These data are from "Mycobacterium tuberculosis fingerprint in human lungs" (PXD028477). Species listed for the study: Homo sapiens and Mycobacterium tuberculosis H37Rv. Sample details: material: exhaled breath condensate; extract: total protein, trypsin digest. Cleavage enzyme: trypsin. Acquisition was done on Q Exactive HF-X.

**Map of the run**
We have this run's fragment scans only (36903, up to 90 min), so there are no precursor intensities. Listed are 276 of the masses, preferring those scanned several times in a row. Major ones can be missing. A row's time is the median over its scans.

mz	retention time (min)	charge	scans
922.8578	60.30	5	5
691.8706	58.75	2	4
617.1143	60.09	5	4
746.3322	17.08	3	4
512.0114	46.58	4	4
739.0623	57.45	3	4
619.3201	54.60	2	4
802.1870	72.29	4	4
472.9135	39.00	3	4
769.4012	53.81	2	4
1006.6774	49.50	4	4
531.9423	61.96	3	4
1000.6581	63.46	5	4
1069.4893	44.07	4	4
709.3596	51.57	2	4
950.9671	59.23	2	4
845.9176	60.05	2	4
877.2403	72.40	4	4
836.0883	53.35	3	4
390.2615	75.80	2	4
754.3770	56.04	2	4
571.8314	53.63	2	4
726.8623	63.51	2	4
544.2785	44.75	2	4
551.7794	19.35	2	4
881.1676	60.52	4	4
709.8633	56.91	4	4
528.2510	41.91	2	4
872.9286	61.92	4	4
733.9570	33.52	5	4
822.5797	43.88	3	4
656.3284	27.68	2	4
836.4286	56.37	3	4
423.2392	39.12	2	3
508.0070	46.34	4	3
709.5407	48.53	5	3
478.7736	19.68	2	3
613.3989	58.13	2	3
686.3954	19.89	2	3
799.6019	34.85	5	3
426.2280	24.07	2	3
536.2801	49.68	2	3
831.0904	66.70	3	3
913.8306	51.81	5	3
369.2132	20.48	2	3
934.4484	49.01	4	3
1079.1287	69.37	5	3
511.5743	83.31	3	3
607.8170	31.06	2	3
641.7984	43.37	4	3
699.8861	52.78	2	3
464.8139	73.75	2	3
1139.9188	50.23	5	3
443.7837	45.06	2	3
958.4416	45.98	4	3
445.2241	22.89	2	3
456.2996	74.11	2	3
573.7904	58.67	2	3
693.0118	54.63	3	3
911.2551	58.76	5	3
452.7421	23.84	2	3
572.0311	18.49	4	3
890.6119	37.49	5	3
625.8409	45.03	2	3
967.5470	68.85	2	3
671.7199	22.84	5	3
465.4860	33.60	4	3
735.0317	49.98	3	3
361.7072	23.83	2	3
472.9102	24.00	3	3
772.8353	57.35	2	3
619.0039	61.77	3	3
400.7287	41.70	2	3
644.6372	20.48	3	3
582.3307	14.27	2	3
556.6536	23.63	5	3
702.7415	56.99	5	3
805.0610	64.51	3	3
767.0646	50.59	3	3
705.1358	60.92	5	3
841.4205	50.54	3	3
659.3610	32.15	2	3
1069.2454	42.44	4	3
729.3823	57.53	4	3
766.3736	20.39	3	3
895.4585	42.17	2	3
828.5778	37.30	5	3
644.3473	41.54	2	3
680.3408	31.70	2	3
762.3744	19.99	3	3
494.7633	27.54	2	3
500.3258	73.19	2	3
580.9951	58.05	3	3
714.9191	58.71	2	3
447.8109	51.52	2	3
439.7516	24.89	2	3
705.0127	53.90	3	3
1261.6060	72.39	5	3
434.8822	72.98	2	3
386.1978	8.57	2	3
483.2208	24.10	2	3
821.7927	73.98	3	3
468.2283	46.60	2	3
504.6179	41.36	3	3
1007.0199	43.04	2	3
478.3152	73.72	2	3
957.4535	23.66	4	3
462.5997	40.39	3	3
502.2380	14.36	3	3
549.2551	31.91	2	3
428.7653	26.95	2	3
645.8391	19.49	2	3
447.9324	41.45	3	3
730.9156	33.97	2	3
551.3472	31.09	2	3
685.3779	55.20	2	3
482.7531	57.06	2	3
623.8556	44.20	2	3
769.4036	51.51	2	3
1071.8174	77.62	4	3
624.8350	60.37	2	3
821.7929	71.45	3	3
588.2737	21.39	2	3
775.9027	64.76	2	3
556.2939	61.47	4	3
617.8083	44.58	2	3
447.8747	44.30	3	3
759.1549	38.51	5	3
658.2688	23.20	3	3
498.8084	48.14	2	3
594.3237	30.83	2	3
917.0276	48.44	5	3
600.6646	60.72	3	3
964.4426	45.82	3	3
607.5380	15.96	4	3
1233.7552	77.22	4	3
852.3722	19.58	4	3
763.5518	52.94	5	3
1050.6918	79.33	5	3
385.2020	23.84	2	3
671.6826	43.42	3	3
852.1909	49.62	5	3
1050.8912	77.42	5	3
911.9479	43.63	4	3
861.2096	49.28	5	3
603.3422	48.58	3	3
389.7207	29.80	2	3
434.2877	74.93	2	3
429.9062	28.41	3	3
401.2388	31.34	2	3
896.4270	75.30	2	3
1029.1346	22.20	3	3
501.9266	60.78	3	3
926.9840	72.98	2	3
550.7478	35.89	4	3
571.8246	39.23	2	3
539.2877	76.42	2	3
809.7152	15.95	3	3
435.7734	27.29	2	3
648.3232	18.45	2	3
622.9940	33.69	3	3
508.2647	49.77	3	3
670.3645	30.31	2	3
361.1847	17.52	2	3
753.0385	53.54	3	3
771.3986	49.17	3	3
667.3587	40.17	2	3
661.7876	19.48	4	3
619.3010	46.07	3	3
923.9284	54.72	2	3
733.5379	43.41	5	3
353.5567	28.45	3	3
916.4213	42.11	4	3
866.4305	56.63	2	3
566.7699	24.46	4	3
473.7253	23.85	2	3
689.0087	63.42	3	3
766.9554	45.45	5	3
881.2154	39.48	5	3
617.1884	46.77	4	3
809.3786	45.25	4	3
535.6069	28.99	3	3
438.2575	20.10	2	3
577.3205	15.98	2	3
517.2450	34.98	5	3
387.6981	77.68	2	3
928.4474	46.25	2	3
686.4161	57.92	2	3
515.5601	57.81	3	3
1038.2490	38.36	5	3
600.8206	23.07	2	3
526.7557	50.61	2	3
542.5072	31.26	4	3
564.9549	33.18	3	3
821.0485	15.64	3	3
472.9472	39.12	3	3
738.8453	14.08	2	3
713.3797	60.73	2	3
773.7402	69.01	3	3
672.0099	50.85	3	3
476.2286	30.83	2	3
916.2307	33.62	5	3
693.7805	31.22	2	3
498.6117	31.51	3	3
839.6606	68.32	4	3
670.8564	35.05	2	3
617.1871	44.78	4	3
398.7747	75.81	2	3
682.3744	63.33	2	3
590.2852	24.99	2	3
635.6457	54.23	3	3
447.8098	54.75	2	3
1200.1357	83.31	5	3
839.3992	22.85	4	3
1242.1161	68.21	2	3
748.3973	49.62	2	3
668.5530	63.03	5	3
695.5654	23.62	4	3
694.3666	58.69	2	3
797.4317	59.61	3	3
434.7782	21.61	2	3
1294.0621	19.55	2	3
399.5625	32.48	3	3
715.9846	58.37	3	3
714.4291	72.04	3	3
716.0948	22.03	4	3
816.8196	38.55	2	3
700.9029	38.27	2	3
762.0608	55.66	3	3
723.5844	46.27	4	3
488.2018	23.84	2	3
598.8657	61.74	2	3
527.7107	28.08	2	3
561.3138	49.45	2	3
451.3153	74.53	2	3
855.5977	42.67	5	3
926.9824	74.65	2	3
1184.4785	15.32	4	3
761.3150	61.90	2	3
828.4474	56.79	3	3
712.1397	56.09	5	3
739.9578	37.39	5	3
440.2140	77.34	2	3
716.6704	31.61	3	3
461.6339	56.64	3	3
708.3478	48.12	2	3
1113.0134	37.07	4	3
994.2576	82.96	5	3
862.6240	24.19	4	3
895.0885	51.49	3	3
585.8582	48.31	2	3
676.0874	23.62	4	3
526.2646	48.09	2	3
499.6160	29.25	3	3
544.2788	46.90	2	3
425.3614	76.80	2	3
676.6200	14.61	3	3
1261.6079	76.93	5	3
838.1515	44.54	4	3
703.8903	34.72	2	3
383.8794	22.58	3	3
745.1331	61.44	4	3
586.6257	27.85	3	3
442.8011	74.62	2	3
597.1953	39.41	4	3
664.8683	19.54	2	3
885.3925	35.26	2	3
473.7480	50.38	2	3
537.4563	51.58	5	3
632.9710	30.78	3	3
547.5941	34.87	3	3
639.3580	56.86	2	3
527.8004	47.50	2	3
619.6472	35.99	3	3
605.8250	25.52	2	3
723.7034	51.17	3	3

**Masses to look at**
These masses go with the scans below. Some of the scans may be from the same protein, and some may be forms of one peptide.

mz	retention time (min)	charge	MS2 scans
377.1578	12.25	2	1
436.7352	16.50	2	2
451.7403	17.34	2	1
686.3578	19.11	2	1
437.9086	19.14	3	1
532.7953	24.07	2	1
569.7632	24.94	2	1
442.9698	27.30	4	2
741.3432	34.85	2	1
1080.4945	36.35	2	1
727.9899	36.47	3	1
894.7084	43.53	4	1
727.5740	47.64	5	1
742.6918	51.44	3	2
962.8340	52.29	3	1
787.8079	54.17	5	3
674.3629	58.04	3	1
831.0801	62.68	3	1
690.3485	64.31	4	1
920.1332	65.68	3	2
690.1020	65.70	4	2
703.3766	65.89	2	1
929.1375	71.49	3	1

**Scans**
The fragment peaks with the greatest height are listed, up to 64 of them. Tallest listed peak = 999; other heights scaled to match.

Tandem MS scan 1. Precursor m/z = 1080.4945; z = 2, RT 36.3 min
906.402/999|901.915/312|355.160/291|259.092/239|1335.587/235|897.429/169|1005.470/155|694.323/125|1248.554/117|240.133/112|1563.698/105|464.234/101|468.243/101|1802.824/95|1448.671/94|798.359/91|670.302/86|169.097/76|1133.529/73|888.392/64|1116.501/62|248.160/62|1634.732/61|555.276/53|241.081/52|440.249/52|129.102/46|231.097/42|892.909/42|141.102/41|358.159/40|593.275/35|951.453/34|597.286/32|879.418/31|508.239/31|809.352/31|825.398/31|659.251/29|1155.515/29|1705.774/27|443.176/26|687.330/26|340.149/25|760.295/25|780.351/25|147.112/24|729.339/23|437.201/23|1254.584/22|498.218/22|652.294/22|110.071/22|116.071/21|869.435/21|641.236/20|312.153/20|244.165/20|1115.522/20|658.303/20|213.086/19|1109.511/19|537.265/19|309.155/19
Top hit: EEVPAADLSDQVPDTESETK (0.99)
Peak identities: [(129.102, "y(1)-H2O"), (141.102, "PA-CO internal"), (147.112, "y(1)"), (169.097, "PA internal"), (213.086, "PD internal"), (231.097, "a(2)"), (240.133, "PAA internal"), (241.081, "b(2)-H2O"), (248.160, "y(2)"), (259.092, "b(2)"), (312.153, "VPD internal"), (340.149, "b(3)-H2O"), (355.160, "PAAD internal"), (358.159, "b(3)"), (437.201, "b(4)-H2O"), (443.176, "PDTE internal"), (464.234, "y(4)"), (468.243, "PAADL internal"), (508.239, "b(5)-H2O"), (555.276, "PAADLS internal"), (593.275, "y(5)"), (597.286, "b(6)"), (659.251, "PDTESE internal"), (694.323, "y(6)"), (809.352, "y(7)"), (825.398, "b(8)"), (888.392, "y(8)-H2O"), (892.909, "y(17)-H2O++"), (901.915, "y(17)++"), (906.402, "y(8)"), (951.453, "y(18)++"), (1005.470, "y(9)"), (1115.522, "y(10)-H2O"), (1116.501, "y(10)-NH3"), (1133.529, "y(10)"), (1155.515, "b(11)"), (1248.554, "y(11)"), (1254.584, "b(12)"), (1335.587, "y(12)"), (1448.671, "y(13)"), (1563.698, "y(14)"), (1634.732, "y(15)"), (1705.774, "y(16)"), (1802.824, "y(17)")]

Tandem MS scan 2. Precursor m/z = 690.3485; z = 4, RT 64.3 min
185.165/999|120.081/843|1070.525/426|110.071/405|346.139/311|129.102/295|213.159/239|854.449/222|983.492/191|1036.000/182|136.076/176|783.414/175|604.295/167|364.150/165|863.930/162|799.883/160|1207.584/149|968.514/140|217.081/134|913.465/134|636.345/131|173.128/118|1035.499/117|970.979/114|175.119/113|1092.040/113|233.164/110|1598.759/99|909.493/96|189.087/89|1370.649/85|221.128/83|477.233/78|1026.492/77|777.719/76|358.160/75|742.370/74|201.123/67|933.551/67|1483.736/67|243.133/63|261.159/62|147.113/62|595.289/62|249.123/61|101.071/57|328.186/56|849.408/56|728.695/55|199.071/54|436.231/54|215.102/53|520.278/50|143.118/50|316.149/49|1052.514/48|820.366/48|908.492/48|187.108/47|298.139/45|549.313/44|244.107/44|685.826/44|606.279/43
Top hit: LVDTFLEDVKN(+0.98)LYHSEAFSINFR (0.99)
Peak identities: [(110.071, "imm(H)"), (120.081, "imm(F)"), (136.076, "imm(Y)"), (173.128, "SI-CO internal"), (175.119, "y(1)"), (185.165, "a(2)"), (187.108, "VD-CO internal"), (189.087, "DT-CO internal"), (199.071, "DT-H2O internal"), (201.123, "SI internal"), (213.159, "b(2)"), (215.102, "VD internal"), (217.081, "DT internal"), (221.128, "TF-CO internal"), (233.164, "FL-CO internal"), (243.133, "LE internal"), (249.123, "TF internal"), (261.159, "FL internal"), (298.139, "VDT-H2O internal"), (316.149, "VDT internal"), (328.186, "b(3)"), (346.139, "DTF-H2O internal"), (358.160, "LED internal"), (364.150, "DTF internal"), (436.231, "y(3)"), (477.233, "DTFL internal"), (520.278, "KN(+0.98)LY internal"), (549.313, "y(4)"), (595.289, "y(10)-H2O++"), (604.295, "y(10)++"), (636.345, "y(5)"), (685.826, "y(11)++"), (742.370, "y(12)++"), (783.414, "y(6)"), (799.883, "y(13)++"), (849.408, "y(21)+++"), (854.449, "y(7)"), (863.930, "y(14)++"), (913.465, "y(15)++"), (970.979, "y(16)++"), (983.492, "y(8)"), (1026.492, "y(17)-H2O++"), (1035.499, "y(17)++"), (1036.000, "y(17)++ M+1"), (1052.514, "y(9)-H2O"), (1070.525, "y(9)"), (1092.040, "y(18)++"), (1207.584, "y(10)"), (1370.649, "y(11)"), (1483.736, "y(12)"), (1598.759, "y(13)")]

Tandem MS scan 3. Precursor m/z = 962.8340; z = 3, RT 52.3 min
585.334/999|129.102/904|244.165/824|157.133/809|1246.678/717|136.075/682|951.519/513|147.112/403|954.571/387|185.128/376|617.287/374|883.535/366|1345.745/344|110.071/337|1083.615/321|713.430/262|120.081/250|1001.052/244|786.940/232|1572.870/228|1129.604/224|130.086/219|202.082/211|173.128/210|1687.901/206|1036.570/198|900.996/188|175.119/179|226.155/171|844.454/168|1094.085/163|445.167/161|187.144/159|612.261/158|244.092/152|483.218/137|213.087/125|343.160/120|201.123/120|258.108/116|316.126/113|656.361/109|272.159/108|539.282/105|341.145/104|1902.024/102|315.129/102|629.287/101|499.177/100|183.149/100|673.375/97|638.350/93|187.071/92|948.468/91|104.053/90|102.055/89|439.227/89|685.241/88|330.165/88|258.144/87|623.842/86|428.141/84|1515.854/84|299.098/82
Top hit: AISNNEADAVTLDGGLVYEAGLKPNNLK (0.99)
Peak identities: [(102.055, "imm(E)"), (129.102, "y(1)-H2O"), (130.086, "y(1)-NH3"), (136.075, "imm(Y)"), (147.112, "y(1)"), (157.133, "a(2)"), (173.128, "IS-CO internal"), (185.128, "b(2)"), (187.071, "AD internal"), (201.123, "IS internal"), (202.082, "SN internal"), (226.155, "KP internal"), (244.092, "NE internal"), (244.165, "a(3)"), (258.108, "ADA internal"), (272.159, "b(3)"), (315.129, "NEA internal"), (316.126, "SNN internal"), (330.165, "TLD internal"), (343.160, "LDGG internal"), (439.227, "PNNL internal"), (445.167, "SNNE internal"), (483.218, "b(5)-NH3"), (585.334, "y(5)"), (612.261, "b(6)-NH3"), (623.842, "y(11)++"), (629.287, "b(6)"), (673.375, "y(12)++"), (713.430, "y(6)"), (786.940, "y(15)++"), (844.454, "y(16)++"), (883.535, "y(8)"), (900.996, "y(17)++"), (951.519, "y(18)++"), (954.571, "y(9)"), (1001.052, "y(19)++"), (1036.570, "y(20)++"), (1083.615, "y(10)"), (1094.085, "y(21)++"), (1129.604, "y(22)++"), (1246.678, "y(11)"), (1345.745, "y(12)"), (1515.854, "y(14)"), (1572.870, "y(15)"), (1687.901, "y(16)"), (1902.024, "y(18)")]

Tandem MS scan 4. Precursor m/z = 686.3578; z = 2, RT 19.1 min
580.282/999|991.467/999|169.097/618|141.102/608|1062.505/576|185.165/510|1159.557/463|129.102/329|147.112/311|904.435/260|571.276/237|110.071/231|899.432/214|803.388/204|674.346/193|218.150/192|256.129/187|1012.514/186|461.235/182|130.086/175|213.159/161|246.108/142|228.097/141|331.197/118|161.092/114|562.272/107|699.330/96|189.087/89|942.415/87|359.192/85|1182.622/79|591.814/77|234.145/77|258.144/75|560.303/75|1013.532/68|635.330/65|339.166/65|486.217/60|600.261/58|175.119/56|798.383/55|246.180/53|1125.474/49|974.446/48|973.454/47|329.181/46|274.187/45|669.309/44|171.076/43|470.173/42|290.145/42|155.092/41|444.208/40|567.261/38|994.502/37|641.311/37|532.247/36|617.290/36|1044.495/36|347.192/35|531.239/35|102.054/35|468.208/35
Top hit: LVPASTENVNEAK (0.99)
Peak identities: [(102.054, "imm(E)"), (129.102, "y(1)-H2O"), (130.086, "y(1)-NH3"), (141.102, "PA-CO internal"), (147.112, "y(1)"), (161.092, "ST-CO internal"), (169.097, "PA internal"), (171.076, "ST-H2O internal"), (185.165, "a(2)"), (189.087, "ST internal"), (213.159, "b(2)"), (218.150, "y(2)"), (256.129, "PAS internal"), (329.181, "y(3)-H2O"), (347.192, "y(3)"), (444.208, "y(4)-NH3"), (461.235, "y(4)"), (486.217, "PASTE internal"), (560.303, "y(5)"), (571.276, "y(11)-H2O++"), (580.282, "y(11)++"), (600.261, "PASTEN internal"), (674.346, "y(6)"), (803.388, "y(7)"), (904.435, "y(8)"), (973.454, "y(9)-H2O"), (974.446, "y(9)-NH3"), (991.467, "y(9)"), (1044.495, "y(10)-H2O"), (1062.505, "y(10)"), (1159.557, "y(11)")]

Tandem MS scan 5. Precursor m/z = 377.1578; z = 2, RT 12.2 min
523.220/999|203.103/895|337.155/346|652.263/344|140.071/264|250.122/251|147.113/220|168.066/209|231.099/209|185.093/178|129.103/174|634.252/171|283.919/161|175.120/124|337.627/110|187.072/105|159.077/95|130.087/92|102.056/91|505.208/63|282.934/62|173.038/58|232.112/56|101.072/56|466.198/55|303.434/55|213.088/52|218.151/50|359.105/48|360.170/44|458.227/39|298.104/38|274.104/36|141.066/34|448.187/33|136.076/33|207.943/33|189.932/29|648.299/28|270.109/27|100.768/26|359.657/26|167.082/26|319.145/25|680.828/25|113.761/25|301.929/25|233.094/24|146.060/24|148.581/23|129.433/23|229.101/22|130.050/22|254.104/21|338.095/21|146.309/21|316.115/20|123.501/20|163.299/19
Top hit: TEGESCK (0.99)
Peak identities: [(102.056, "imm(E)"), (129.103, "y(1)-H2O"), (130.087, "y(1)-NH3"), (147.113, "y(1)"), (159.077, "EG-CO internal"), (187.072, "EG internal"), (203.103, "a(2)"), (213.088, "b(2)-H2O"), (231.099, "b(2)"), (232.112, "y(2)-H2O"), (233.094, "y(2)-NH3"), (250.122, "y(2)"), (270.109, "b(3)-H2O"), (274.104, "GES internal"), (298.104, "EGE-H2O internal"), (316.115, "EGE internal"), (319.145, "y(3)-H2O"), (337.155, "y(3)"), (448.187, "y(4)-H2O"), (466.198, "y(4)"), (505.208, "y(5)-H2O"), (523.220, "y(5)"), (634.252, "y(6)-H2O"), (652.263, "y(6)")]

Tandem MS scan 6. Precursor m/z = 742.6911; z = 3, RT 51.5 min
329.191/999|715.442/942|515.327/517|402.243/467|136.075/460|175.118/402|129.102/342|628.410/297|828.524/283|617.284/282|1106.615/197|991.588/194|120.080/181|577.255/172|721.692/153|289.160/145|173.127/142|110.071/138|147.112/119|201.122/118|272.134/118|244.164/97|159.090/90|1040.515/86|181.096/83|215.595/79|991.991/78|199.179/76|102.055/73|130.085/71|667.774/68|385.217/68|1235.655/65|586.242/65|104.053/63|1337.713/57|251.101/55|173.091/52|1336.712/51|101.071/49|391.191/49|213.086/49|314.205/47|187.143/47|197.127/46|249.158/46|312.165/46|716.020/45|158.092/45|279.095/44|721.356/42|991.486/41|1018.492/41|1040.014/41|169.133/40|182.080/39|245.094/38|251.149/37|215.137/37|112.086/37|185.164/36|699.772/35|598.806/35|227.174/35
Top hit: ESERMPC(+57.02)TEDYLSLILNR (0.99)
Peak identities: [(102.055, "a(1)"), (104.053, "imm(M)"), (112.086, "imm(R-NH3)"), (136.075, "imm(Y)"), (158.092, "y(1)-NH3"), (173.127, "LS-CO internal"), (175.118, "y(1)"), (199.179, "LI-CO internal"), (201.122, "LS internal"), (227.174, "LI internal"), (251.101, "DY-CO internal"), (272.134, "y(2)-NH3"), (279.095, "DY internal"), (289.160, "y(2)"), (314.205, "LSL internal"), (385.217, "y(3)-NH3"), (402.243, "y(3)"), (515.327, "y(4)"), (628.410, "y(5)"), (715.442, "y(6)"), (828.524, "y(7)"), (991.588, "y(8)"), (1106.615, "y(9)"), (1235.655, "y(10)"), (1336.712, "y(11)"), (1337.713, "y(11) M+1")]

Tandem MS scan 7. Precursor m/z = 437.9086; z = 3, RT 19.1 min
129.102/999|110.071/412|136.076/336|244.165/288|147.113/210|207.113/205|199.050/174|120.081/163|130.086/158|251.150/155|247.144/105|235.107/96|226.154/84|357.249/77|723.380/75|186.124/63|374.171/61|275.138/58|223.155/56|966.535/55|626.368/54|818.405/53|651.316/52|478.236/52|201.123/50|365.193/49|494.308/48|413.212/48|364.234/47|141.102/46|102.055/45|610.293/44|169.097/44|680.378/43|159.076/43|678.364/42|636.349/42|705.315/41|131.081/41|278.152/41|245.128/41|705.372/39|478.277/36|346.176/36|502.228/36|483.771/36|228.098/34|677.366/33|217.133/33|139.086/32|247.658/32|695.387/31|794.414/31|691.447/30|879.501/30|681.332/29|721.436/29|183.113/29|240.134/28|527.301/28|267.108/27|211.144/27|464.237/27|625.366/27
Top hit: no confident match

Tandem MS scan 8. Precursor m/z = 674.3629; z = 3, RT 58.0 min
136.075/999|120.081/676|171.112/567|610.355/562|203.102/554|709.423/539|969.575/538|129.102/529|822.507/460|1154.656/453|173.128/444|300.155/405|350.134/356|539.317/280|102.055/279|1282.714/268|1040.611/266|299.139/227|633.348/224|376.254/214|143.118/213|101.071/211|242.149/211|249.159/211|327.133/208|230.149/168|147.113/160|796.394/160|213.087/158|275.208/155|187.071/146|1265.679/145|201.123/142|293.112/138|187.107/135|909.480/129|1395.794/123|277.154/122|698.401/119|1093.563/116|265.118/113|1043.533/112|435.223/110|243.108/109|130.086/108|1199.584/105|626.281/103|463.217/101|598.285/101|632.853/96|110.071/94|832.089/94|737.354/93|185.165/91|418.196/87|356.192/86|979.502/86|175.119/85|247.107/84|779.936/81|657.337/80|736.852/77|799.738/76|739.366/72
Top hit: LGEYYLQNAFLVAYTKK (0.99)
Peak identities: [(101.071, "imm(Q)"), (102.055, "imm(E)"), (120.081, "imm(F)"), (129.102, "y(1)-H2O"), (130.086, "y(1)-NH3"), (136.075, "imm(Y)"), (143.118, "a(2)"), (147.113, "y(1)"), (171.112, "b(2)"), (187.071, "GE internal"), (230.149, "TK internal"), (242.149, "LQ internal"), (243.108, "QN internal"), (247.107, "YT-H2O internal"), (249.159, "YL-CO internal"), (265.118, "YT internal"), (275.208, "y(2)"), (277.154, "YL internal"), (293.112, "EY internal"), (299.139, "YY-CO internal"), (300.155, "b(3)"), (327.133, "YY internal"), (350.134, "GEY internal"), (356.192, "LQN internal"), (376.254, "y(3)"), (435.223, "a(4)"), (463.217, "b(4)"), (539.317, "y(4)"), (598.285, "a(5)"), (610.355, "y(5)"), (626.281, "b(5)"), (632.853, "y(11)-H2O++"), (633.348, "y(11)-NH3++"), (698.401, "y(12)++"), (709.423, "y(6)"), (739.366, "b(6)"), (779.936, "y(13)++"), (822.507, "y(7)"), (969.575, "y(8)"), (1040.611, "y(9)"), (1154.656, "y(10)"), (1265.679, "y(11)-NH3"), (1282.714, "y(11)"), (1395.794, "y(12)")]

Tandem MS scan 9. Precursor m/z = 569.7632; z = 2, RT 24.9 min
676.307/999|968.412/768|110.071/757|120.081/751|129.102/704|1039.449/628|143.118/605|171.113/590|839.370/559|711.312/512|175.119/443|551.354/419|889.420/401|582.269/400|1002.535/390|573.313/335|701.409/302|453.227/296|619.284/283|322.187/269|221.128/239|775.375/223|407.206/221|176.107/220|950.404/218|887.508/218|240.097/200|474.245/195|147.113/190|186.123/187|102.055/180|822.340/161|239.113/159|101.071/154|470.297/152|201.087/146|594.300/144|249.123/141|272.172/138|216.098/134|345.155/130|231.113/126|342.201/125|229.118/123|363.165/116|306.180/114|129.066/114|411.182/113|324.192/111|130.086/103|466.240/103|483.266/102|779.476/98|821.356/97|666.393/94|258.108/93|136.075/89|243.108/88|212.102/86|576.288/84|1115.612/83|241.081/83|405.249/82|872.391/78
Top hit: VAEQEEMFR (0.99)
Peak identities: [(101.071, "imm(Q)"), (102.055, "imm(E)"), (120.081, "imm(F)"), (143.118, "a(2)"), (171.113, "b(2)"), (175.119, "y(1)"), (322.187, "y(2)"), (411.182, "b(4)-NH3"), (453.227, "y(3)"), (582.269, "y(4)"), (711.312, "y(5)"), (821.356, "y(6)-H2O"), (822.340, "y(6)-NH3"), (839.370, "y(6)"), (950.404, "y(7)-H2O"), (968.412, "y(7)"), (1039.449, "y(8)")]

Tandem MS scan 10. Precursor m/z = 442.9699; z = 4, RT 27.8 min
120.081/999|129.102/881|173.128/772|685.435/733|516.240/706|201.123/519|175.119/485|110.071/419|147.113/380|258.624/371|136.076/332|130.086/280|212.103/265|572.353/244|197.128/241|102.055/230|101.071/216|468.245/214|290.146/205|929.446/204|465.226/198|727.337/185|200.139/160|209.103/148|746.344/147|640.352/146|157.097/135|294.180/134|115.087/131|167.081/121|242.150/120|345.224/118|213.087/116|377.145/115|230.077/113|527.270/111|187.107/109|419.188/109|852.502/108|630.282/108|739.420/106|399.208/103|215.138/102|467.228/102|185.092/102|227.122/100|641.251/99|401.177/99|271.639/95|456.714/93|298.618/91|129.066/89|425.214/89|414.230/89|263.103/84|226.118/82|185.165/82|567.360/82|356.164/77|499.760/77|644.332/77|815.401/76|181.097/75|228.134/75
Top hit: KHSTVFDNLPNPEDR (0.99)
Peak identities: [(102.055, "imm(E)"), (110.071, "imm(H)"), (120.081, "imm(F)"), (175.119, "y(1)"), (258.624, "y(4)++"), (290.146, "y(2)"), (377.145, "FDN internal"), (401.177, "y(3)-H2O"), (419.188, "y(3)"), (425.214, "HSTV internal"), (456.714, "b(8)-NH3++"), (465.226, "b(8)++"), (516.240, "y(4)"), (630.282, "y(5)"), (727.337, "y(6)"), (815.401, "b(7)"), (929.446, "b(8)")]

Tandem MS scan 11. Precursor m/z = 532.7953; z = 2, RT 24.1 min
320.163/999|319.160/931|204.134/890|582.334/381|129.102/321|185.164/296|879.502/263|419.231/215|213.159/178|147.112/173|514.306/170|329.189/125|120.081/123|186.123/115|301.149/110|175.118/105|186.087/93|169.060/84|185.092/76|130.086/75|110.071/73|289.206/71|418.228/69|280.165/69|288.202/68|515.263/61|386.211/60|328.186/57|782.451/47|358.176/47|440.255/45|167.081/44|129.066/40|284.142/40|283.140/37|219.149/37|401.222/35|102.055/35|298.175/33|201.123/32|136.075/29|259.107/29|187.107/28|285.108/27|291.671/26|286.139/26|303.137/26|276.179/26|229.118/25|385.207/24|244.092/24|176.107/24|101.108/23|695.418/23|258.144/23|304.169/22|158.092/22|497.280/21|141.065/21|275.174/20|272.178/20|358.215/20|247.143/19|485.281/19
Top hit: GQPSIPGGPVR (0.99)
Peak identities: [(158.092, "a(2)"), (169.060, "b(2)-NH3"), (175.118, "y(1)"), (186.087, "b(2)"), (283.140, "b(3)"), (291.671, "y(6)++"), (440.255, "y(9)++"), (485.281, "y(5)"), (582.334, "y(6)"), (695.418, "y(7)"), (782.451, "y(8)"), (879.502, "y(9)")]

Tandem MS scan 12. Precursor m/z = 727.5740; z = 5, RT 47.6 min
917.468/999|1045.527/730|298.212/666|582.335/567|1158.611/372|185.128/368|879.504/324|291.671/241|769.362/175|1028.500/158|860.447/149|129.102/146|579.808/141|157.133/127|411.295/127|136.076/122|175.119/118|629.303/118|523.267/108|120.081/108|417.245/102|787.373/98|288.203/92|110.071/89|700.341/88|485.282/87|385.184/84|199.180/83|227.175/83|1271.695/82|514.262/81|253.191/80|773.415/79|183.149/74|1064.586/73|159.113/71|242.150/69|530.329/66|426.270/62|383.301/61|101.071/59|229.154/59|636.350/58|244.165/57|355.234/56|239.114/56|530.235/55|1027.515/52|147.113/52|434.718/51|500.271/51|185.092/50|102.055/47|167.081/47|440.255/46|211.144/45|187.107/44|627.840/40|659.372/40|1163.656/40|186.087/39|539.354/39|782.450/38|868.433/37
Top hit: HTFSGVASVESSSGEAFHVGK(+58.01)TPIVGQPSIPGGPVR (0.30) or anything else (0.70)
Peak identities: [(101.071, "imm(Q)"), (102.055, "imm(E)"), (110.071, "imm(H)"), (120.081, "imm(F)"), (175.119, "y(1)"), (239.114, "b(2)"), (291.671, "y(6)++"), (385.184, "b(8)-H2O++"), (434.718, "b(9)-H2O++"), (440.255, "y(9)++"), (485.282, "y(5)"), (530.235, "b(5)"), (582.335, "y(6)"), (629.303, "b(6)"), (700.341, "b(7)"), (769.362, "b(8)-H2O"), (782.450, "y(8)"), (787.373, "b(8)"), (868.433, "b(9)-H2O"), (879.504, "y(9)"), (1064.586, "y(11)"), (1163.656, "y(12)")]

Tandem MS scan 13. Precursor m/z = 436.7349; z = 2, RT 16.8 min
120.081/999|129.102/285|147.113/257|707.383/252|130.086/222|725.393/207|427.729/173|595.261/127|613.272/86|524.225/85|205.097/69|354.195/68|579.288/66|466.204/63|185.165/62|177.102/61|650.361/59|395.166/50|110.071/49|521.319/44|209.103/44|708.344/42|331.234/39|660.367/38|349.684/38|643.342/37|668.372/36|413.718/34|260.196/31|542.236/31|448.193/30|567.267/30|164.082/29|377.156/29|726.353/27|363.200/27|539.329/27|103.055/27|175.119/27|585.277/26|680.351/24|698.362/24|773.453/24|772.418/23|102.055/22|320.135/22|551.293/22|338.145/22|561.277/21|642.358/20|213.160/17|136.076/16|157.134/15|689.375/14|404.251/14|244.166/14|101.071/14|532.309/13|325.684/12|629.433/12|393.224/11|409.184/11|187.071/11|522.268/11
Top hit: KEHM(+15.99)AIK (0.60) or KEHM(+15.99)ALK (0.15) or anything else (0.25)
Leucine and isoleucine cannot be told apart here.
Peak identities under the best match: [(102.055, "imm(E)"), (110.071, "imm(H)"), (129.102, "y(1)-H2O"), (130.086, "y(1)-NH3"), (147.113, "y(1)"), (260.196, "y(2)"), (331.234, "y(3)"), (427.729, "precursor-H2O++"), (524.225, "b(4)-H2O"), (542.236, "b(4)"), (585.277, "a(5)"), (595.261, "b(5)-H2O"), (613.272, "b(5)"), (698.362, "a(6)"), (708.344, "b(6)-H2O"), (726.353, "b(6)")]

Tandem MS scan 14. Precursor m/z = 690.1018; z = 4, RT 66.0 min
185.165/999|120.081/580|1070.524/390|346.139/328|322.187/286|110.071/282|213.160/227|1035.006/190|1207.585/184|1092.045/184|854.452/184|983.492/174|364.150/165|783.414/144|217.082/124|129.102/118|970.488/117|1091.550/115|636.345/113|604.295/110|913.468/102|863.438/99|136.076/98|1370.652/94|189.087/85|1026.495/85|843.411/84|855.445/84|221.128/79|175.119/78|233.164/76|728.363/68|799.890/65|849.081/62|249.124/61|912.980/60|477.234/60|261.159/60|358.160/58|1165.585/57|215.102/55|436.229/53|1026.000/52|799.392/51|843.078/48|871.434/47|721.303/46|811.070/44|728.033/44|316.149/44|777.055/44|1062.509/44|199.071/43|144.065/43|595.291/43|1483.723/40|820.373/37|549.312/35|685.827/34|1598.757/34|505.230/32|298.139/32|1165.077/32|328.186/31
Against scan 2, the neutral mass is about 0.99 Da lighter. Shared peaks include scan 2's y(7), y(8), y(9), y(10), y(10)++, y(11), y(11)++ and y(12). Moved by the same mass, divided by the ion's charge: scan 2's y(13)++ to 799.392, y(14)++ to 863.438, y(15)++ to 912.980, y(16)++ to 970.488, y(17)++ to 1035.006.
Top hit: LVDTFLEDVKNLYHSEAFSINFR (0.99)
Peak identities: [(110.071, "imm(H)"), (120.081, "imm(F)"), (136.076, "imm(Y)"), (175.119, "y(1)"), (185.165, "a(2)"), (189.087, "DT-CO internal"), (199.071, "DT-H2O internal"), (213.160, "b(2)"), (215.102, "VD internal"), (217.082, "DT internal"), (221.128, "TF-CO internal"), (233.164, "FL-CO internal"), (249.124, "TF internal"), (261.159, "FL internal"), (298.139, "VDT-H2O internal"), (316.149, "VDT internal"), (322.187, "y(2)"), (328.186, "b(3)"), (346.139, "DTF-H2O internal"), (358.160, "LED internal"), (364.150, "DTF internal"), (436.229, "y(3)"), (477.234, "DTFL internal"), (505.230, "FLED internal"), (549.312, "y(4)"), (595.291, "y(10)-H2O++"), (604.295, "y(10)++"), (636.345, "y(5)"), (685.827, "y(11)++"), (728.033, "y(18)+++"), (728.363, "y(18)+++ M+1"), (777.055, "y(19)+++"), (783.414, "y(6)"), (799.392, "y(13)++"), (799.890, "y(13)++ M+1"), (849.081, "y(21)+++"), (854.452, "y(7)"), (863.438, "y(14)++"), (912.980, "y(15)++"), (970.488, "y(16)++"), (983.492, "y(8)"), (1026.000, "y(17)-H2O++"), (1026.495, "y(17)-NH3++"), (1035.006, "y(17)++"), (1070.524, "y(9)"), (1091.550, "y(18)++"), (1092.045, "y(18)++ M+1"), (1165.077, "y(19)++"), (1165.585, "y(19)++ M+1"), (1207.585, "y(10)"), (1370.652, "y(11)"), (1483.723, "y(12)")]

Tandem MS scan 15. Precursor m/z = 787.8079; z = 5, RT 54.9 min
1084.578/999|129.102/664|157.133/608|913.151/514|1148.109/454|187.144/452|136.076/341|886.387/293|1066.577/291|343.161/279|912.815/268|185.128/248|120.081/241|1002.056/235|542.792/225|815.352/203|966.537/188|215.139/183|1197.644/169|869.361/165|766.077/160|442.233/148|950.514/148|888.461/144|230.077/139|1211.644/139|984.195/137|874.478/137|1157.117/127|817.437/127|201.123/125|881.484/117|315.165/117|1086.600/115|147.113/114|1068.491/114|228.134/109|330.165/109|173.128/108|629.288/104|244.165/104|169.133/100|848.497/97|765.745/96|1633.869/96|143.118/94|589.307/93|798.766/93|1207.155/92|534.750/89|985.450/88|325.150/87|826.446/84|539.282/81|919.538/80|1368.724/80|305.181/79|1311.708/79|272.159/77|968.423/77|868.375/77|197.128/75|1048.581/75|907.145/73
Top hit: AISNNEADAVTLDGGLVYEAGLKPN(-17.03)NLKPVVAEFHGTK (0.35) or AISNNEADAVTLDGGLVYEAGLKPNN(-17.03)LKPVVAEFHGTK (0.35) or anything else (0.30)
Positional isomers that this scan does not fully resolve.
Peak identities under the best match: [(120.081, "imm(F)"), (129.102, "y(1)-H2O"), (136.076, "imm(Y)"), (147.113, "y(1)"), (157.133, "a(2)"), (169.133, "PV-CO internal"), (173.128, "IS-CO internal"), (185.128, "b(2)"), (187.144, "TL-CO internal"), (197.128, "PV internal"), (201.123, "IS internal"), (215.139, "TL internal"), (228.134, "NL internal"), (230.077, "DGG internal"), (244.165, "a(3)"), (272.159, "b(3)"), (305.181, "y(3)"), (315.165, "ISN internal"), (325.150, "N(-17.03)NL internal"), (330.165, "TLD internal"), (343.161, "LDGG internal"), (542.792, "y(10)++"), (589.307, "y(5)"), (629.288, "b(6)"), (765.745, "y(21)+++"), (766.077, "y(21)+++ M+1"), (798.766, "y(22)+++"), (815.352, "b(8)"), (817.437, "y(15)++"), (868.375, "b(9)-H2O"), (869.361, "b(9)-NH3"), (874.478, "y(25)+++"), (881.484, "y(16)++"), (886.387, "b(9)"), (888.461, "y(8)"), (912.815, "y(26)+++"), (913.151, "y(26)+++ M+1"), (950.514, "y(27)+++"), (966.537, "y(18)++"), (968.423, "b(10)-NH3"), (984.195, "y(28)+++"), (985.450, "b(10)"), (1002.056, "y(19)++"), (1066.577, "y(20)++"), (1068.491, "b(11)-H2O"), (1084.578, "y(10)"), (1148.109, "y(21)++"), (1197.644, "y(22)++"), (1368.724, "y(26)++"), (1633.869, "y(15)")]

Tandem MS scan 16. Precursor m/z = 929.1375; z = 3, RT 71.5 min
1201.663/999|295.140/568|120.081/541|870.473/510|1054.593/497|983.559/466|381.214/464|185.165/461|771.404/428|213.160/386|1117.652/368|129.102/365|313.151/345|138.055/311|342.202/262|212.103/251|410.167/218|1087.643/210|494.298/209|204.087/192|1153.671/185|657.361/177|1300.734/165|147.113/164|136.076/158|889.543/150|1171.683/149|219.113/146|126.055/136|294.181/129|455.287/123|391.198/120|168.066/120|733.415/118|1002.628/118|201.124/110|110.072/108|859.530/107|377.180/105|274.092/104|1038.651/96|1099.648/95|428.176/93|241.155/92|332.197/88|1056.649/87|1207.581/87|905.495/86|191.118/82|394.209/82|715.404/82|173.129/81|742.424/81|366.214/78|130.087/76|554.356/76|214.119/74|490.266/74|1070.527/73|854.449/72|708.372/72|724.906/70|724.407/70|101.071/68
Top hit: LVDTFLEDVK(+27.99)NLYHSEAFSINFR (0.10) or (+27.99)-LVDTFLEDVKNLYHSEAFSINFR (0.10) or LVDT(+27.99)FLEDVKNLYHSEAFSINFR (0.10) or anything else (0.70)
Positional isomers that this scan does not fully resolve.
Peak identities under the best match: [(110.072, "imm(H)"), (120.081, "imm(F)"), (136.076, "imm(Y)"), (185.165, "a(2)"), (213.160, "b(2)"), (708.372, "b(12)++"), (854.449, "y(7)"), (1070.527, "y(9)"), (1207.581, "y(10)")]

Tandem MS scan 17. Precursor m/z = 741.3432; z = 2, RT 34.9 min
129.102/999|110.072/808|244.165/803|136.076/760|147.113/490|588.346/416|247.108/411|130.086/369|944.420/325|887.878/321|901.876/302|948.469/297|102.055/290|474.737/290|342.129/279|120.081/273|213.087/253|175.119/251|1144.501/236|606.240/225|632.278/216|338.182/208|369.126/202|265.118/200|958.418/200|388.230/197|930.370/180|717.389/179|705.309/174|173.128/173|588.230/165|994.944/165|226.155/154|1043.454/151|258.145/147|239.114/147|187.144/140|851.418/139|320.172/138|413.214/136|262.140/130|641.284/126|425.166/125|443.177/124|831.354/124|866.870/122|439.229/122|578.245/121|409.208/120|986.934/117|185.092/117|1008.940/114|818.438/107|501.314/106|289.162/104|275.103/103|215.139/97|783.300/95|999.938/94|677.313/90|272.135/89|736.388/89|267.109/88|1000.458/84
Top hit: SLHTLFGDELC(+119.00)K (0.90)
Peak identities: [(102.055, "imm(E)"), (110.072, "imm(H)"), (120.081, "imm(F)"), (129.102, "y(1)-H2O"), (130.086, "y(1)-NH3"), (147.113, "y(1)"), (173.128, "a(2)"), (320.172, "b(3)-H2O"), (338.182, "b(3)"), (369.126, "y(2)"), (439.229, "b(4)"), (632.278, "y(10)-H2O++"), (641.284, "y(10)++"), (783.300, "y(6)"), (930.370, "y(7)"), (1043.454, "y(8)"), (1144.501, "y(9)")]

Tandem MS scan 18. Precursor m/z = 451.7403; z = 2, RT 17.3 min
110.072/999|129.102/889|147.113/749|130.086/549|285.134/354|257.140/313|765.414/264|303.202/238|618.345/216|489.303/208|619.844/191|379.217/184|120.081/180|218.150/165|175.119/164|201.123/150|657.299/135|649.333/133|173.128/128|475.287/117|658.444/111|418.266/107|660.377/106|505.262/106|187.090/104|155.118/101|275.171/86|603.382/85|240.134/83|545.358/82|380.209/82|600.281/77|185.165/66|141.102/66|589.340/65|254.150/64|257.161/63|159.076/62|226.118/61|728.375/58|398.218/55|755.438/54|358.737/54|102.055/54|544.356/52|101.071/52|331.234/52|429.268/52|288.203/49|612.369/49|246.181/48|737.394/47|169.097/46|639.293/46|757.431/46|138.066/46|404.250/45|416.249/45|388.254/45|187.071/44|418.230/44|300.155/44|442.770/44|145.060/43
Top hit: HFISDGVK (0.99)
Peak identities: [(110.072, "imm(H)"), (120.081, "imm(F)"), (129.102, "y(1)-H2O"), (130.086, "y(1)-NH3"), (147.113, "y(1)"), (173.128, "IS-CO internal"), (201.123, "IS internal"), (246.181, "y(2)"), (257.140, "a(2)"), (285.134, "b(2)"), (303.202, "y(3)"), (380.209, "b(3)-H2O"), (398.218, "b(3)"), (418.230, "y(4)"), (505.262, "y(5)"), (600.281, "b(5)"), (618.345, "y(6)"), (639.293, "b(6)-H2O"), (657.299, "b(6)"), (765.414, "y(7)")]

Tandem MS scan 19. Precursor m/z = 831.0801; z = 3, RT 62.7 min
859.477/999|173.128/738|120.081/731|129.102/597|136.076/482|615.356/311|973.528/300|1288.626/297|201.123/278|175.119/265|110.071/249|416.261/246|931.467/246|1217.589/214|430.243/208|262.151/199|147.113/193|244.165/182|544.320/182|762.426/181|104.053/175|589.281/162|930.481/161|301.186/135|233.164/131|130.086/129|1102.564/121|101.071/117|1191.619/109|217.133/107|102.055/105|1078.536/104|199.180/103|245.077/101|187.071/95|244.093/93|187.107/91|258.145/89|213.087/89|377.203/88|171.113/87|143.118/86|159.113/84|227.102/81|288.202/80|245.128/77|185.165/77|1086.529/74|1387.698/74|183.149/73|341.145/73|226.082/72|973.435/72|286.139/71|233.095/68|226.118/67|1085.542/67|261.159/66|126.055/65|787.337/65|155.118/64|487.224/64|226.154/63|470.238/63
Top hit: VSNGAGTMSVSLVADENPFAQGALR (0.99)
Peak identities: [(101.071, "imm(Q)"), (102.055, "imm(E)"), (104.053, "imm(M)"), (120.081, "imm(F)"), (143.118, "VA-CO internal"), (159.113, "a(2)"), (171.113, "VA internal"), (173.128, "SL-CO internal"), (175.119, "y(1)"), (187.071, "AD internal"), (187.107, "b(2)"), (201.123, "SL internal"), (217.133, "PF-CO internal"), (226.082, "EN-H2O internal"), (233.095, "TM internal"), (244.093, "EN internal"), (245.077, "DE internal"), (245.128, "PF internal"), (286.139, "VAD internal"), (288.202, "y(2)"), (341.145, "b(4)-NH3"), (416.261, "y(4)"), (430.243, "y(8)++"), (544.320, "y(5)"), (615.356, "y(6)"), (762.426, "y(7)"), (787.337, "b(9)-H2O"), (859.477, "y(8)"), (973.435, "b(11)-H2O"), (973.528, "y(9)"), (1085.542, "y(10)-NH3"), (1086.529, "b(12)-H2O"), (1102.564, "y(10)"), (1217.589, "y(11)"), (1288.626, "y(12)"), (1387.698, "y(13)")]

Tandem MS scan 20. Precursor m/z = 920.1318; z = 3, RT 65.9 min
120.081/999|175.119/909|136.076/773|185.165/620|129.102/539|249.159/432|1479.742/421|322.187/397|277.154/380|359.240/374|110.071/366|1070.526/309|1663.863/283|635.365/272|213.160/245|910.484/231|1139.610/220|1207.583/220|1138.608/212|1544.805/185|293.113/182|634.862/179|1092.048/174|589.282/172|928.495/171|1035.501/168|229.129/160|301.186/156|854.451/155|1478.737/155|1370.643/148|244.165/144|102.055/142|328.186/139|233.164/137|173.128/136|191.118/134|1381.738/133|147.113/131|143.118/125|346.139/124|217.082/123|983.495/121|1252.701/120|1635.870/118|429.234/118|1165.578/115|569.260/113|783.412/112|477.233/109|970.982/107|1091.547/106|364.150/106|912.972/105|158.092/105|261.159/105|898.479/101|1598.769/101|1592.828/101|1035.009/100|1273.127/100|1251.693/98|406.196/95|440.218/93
The same neutral mass as scan 2, at another charge, but 2 min later. Recurring here: that scan's y(8), y(9), y(10), y(11), y(13), y(16)++, y(17)++ and y(18)++.
Top hit: LVDTFLEDVKN(+0.98)LYHSEAFSINFR (0.85) or LVDTFLEDVKNLYHSEAFSINFR selected as M+1 (0.05)
The extra dalton could be deamidation or an isotope peak.
Peak identities under the best match: [(102.055, "imm(E)"), (110.071, "imm(H)"), (120.081, "imm(F)"), (136.076, "imm(Y)"), (158.092, "y(1)-NH3"), (175.119, "y(1)"), (185.165, "a(2)"), (213.160, "b(2)"), (217.082, "DT internal"), (233.164, "FL-CO internal"), (249.159, "LY-CO internal"), (261.159, "FL internal"), (277.154, "LY internal"), (322.187, "y(2)"), (328.186, "b(3)"), (346.139, "DTF-H2O internal"), (364.150, "DTF internal"), (429.234, "b(4)"), (477.233, "DTFL internal"), (783.412, "y(6)"), (854.451, "y(7)"), (970.982, "y(16)++"), (983.495, "y(8)"), (1035.501, "y(17)++"), (1070.526, "y(9)"), (1092.048, "y(18)++"), (1165.578, "y(19)++"), (1207.583, "y(10)"), (1370.643, "y(11)"), (1598.769, "y(13)")]

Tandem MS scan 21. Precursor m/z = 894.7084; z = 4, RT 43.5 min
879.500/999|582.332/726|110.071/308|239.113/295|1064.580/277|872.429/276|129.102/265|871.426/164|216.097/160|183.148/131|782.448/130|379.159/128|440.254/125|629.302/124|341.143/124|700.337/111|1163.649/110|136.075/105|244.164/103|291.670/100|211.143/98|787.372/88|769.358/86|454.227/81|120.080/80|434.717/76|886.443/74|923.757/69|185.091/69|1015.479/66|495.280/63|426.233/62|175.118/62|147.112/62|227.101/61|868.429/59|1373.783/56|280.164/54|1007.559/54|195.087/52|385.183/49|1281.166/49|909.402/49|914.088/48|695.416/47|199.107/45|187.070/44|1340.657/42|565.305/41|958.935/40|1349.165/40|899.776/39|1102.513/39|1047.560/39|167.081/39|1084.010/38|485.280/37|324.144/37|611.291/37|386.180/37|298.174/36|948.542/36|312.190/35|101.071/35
Compared with scan 11, the neutral mass is about 2511.23 Da heavier. The peaks in common include scan 11's y(1), y(5), y(6), y(6)++, y(7), y(8), y(9) and y(9)++.
Top hit: HTFSGVASVESSSGEAFHVGKTPIVGQPSIPGGPVR (0.99)
Peak identities: [(101.071, "imm(Q)"), (110.071, "imm(H)"), (120.080, "imm(F)"), (167.081, "PS-H2O internal"), (175.118, "y(1)"), (183.148, "PI-CO internal"), (185.091, "PS internal"), (187.070, "GE internal"), (199.107, "TP internal"), (211.143, "PI internal"), (239.113, "b(2)"), (280.164, "PSI-H2O internal"), (291.670, "y(6)++"), (298.174, "PSI internal"), (312.190, "TPI internal"), (385.183, "b(8)-H2O++"), (386.180, "b(3)"), (426.233, "QPSI internal"), (434.717, "b(9)-H2O++"), (440.254, "y(9)++"), (485.280, "y(5)"), (495.280, "y(10)-H2O++"), (565.305, "y(6)-NH3"), (582.332, "y(6)"), (611.291, "b(6)-H2O"), (629.302, "b(6)"), (695.416, "y(7)"), (700.337, "b(7)"), (769.358, "b(8)-H2O"), (782.448, "y(8)"), (787.372, "b(8)"), (868.429, "b(9)-H2O"), (879.500, "y(9)"), (886.443, "b(9)"), (899.776, "b(27)+++"), (909.402, "b(18)++"), (948.542, "y(19)++"), (958.935, "b(19)++"), (1007.559, "y(10)"), (1015.479, "b(10)"), (1047.560, "y(11)-NH3"), (1064.580, "y(11)"), (1102.513, "b(11)"), (1163.649, "y(12)"), (1281.166, "y(26)++"), (1340.657, "b(27)-NH3++"), (1349.165, "b(27)++"), (1373.783, "y(14)")]

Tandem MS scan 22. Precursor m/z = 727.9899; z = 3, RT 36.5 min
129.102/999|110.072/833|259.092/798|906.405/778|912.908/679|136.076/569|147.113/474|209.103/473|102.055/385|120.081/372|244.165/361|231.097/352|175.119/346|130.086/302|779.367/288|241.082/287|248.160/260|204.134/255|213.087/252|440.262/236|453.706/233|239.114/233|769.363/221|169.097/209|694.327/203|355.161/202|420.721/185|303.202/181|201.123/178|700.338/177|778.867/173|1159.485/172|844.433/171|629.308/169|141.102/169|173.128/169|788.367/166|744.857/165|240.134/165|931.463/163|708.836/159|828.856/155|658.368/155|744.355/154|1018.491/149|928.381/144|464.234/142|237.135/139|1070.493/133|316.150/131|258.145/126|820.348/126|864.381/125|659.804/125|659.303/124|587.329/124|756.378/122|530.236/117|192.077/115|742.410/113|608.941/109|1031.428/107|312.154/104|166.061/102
Top hit: EEVPAADLSDQVPDTESETK, carrying a sodium ion in place of a proton (+21.982 Da) at an undetermined site (0.40) or anything else (0.60)
Peak identities: [(102.055, "a(1)"), (129.102, "y(1)-H2O"), (130.086, "y(1)-NH3"), (147.113, "y(1)"), (231.097, "a(2)"), (240.134, "PAA internal"), (241.082, "b(2)-H2O"), (248.160, "y(2)"), (259.092, "b(2)"), (312.154, "VPD internal"), (316.150, "DLS internal"), (355.161, "PAAD internal"), (453.706, "y(8)++"), (464.234, "y(4)"), (608.941, "y(17)+++"), (694.327, "y(6)"), (820.348, "y(15)-NH3++"), (828.856, "y(15)++"), (864.381, "y(16)++"), (906.405, "y(8)"), (912.908, "y(17)++"), (1031.428, "b(10)-H2O"), (1159.485, "b(11)-H2O")]

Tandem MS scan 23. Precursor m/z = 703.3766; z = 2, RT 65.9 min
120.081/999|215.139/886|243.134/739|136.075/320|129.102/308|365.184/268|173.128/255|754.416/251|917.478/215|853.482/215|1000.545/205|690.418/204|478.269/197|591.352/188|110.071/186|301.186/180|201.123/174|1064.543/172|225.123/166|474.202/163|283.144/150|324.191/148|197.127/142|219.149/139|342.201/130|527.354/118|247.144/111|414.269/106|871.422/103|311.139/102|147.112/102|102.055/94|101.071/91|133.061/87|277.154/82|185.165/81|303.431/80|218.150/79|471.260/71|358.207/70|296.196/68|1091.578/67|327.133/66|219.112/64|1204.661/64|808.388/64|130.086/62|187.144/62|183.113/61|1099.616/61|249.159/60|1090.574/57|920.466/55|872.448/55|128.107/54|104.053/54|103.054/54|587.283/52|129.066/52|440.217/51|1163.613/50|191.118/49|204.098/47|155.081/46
Top hit: ELVFYYLIM(+15.99)AK (0.99)
Peak identities: [(102.055, "a(1)"), (104.053, "imm(M)"), (120.081, "imm(F)"), (129.102, "y(1)-H2O"), (130.086, "y(1)-NH3"), (136.075, "imm(Y)"), (147.112, "y(1)"), (201.123, "y(2)-NH3"), (215.139, "a(2)"), (218.150, "y(2)"), (219.149, "VF-CO internal"), (225.123, "b(2)-H2O"), (243.134, "b(2)"), (247.144, "VF internal"), (249.159, "YL-CO internal"), (277.154, "YL internal"), (283.144, "FY-CO internal"), (301.186, "y(3)-CH4SO"), (311.139, "FY internal"), (324.191, "b(3)-H2O"), (327.133, "YY internal"), (342.201, "b(3)"), (365.184, "y(3)"), (414.269, "y(4)-CH4SO"), (440.217, "YYL internal"), (471.260, "b(4)-H2O"), (474.202, "FYY internal"), (478.269, "y(4)"), (527.354, "y(5)-CH4SO"), (587.283, "FYYL internal"), (591.352, "y(5)"), (690.418, "y(6)-CH4SO"), (754.416, "y(6)"), (853.482, "y(7)-CH4SO"), (917.478, "y(7)"), (1000.545, "y(8)-CH4SO"), (1064.543, "y(8)"), (1099.616, "y(9)-CH4SO"), (1163.613, "y(9)")]

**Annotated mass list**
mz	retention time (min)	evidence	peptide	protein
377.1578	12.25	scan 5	TEGESCK	-
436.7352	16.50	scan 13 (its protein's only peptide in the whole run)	KEHM(+15.99)AIK (uncertain)	CHST3, if the peptide is right (rests on one peptide)
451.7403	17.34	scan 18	HFISDGVK	-
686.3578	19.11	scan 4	LVPASTENVNEAK	-
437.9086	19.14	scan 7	unassigned	-
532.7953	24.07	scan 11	GQPSIPGGPVR	-
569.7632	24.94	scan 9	VAEQEEMFR	-
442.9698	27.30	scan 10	KHSTVFDNLPNPEDR	-
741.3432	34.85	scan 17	SLHTLFGDELC(+119.00)K	-
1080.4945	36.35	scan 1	EEVPAADLSDQVPDTESETK	-
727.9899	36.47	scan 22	EEVPAADLSDQVPDTESETK, carrying a sodium ion in place of a proton (+21.982 Da) at an undetermined site (only a guess)	-
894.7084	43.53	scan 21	HTFSGVASVESSSGEAFHVGKTPIVGQPSIPGGPVR	-
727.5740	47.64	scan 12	HTFSGVASVESSSGEAFHVGK(+58.01)TPIVGQPSIPGGPVR (only a guess)	-
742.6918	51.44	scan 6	ESERMPC(+57.02)TEDYLSLILNR	-
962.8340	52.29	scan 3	AISNNEADAVTLDGGLVYEAGLKPNNLK	-
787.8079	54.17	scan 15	AISNNEADAVTLDGGLVYEAGLKPN(-17.03)NLKPVVAEFHGTK (only a guess)	-
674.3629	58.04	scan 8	LGEYYLQNAFLVAYTKK	-
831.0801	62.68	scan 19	VSNGAGTMSVSLVADENPFAQGALR	-
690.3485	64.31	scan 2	LVDTFLEDVKN(+0.98)LYHSEAFSINFR	-
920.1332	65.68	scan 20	LVDTFLEDVKN(+0.98)LYHSEAFSINFR	-
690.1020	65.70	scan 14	LVDTFLEDVKNLYHSEAFSINFR	-
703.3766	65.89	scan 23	ELVFYYLIM(+15.99)AK	-
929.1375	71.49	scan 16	LVDTFLEDVK(+27.99)NLYHSEAFSINFR (only a guess)	-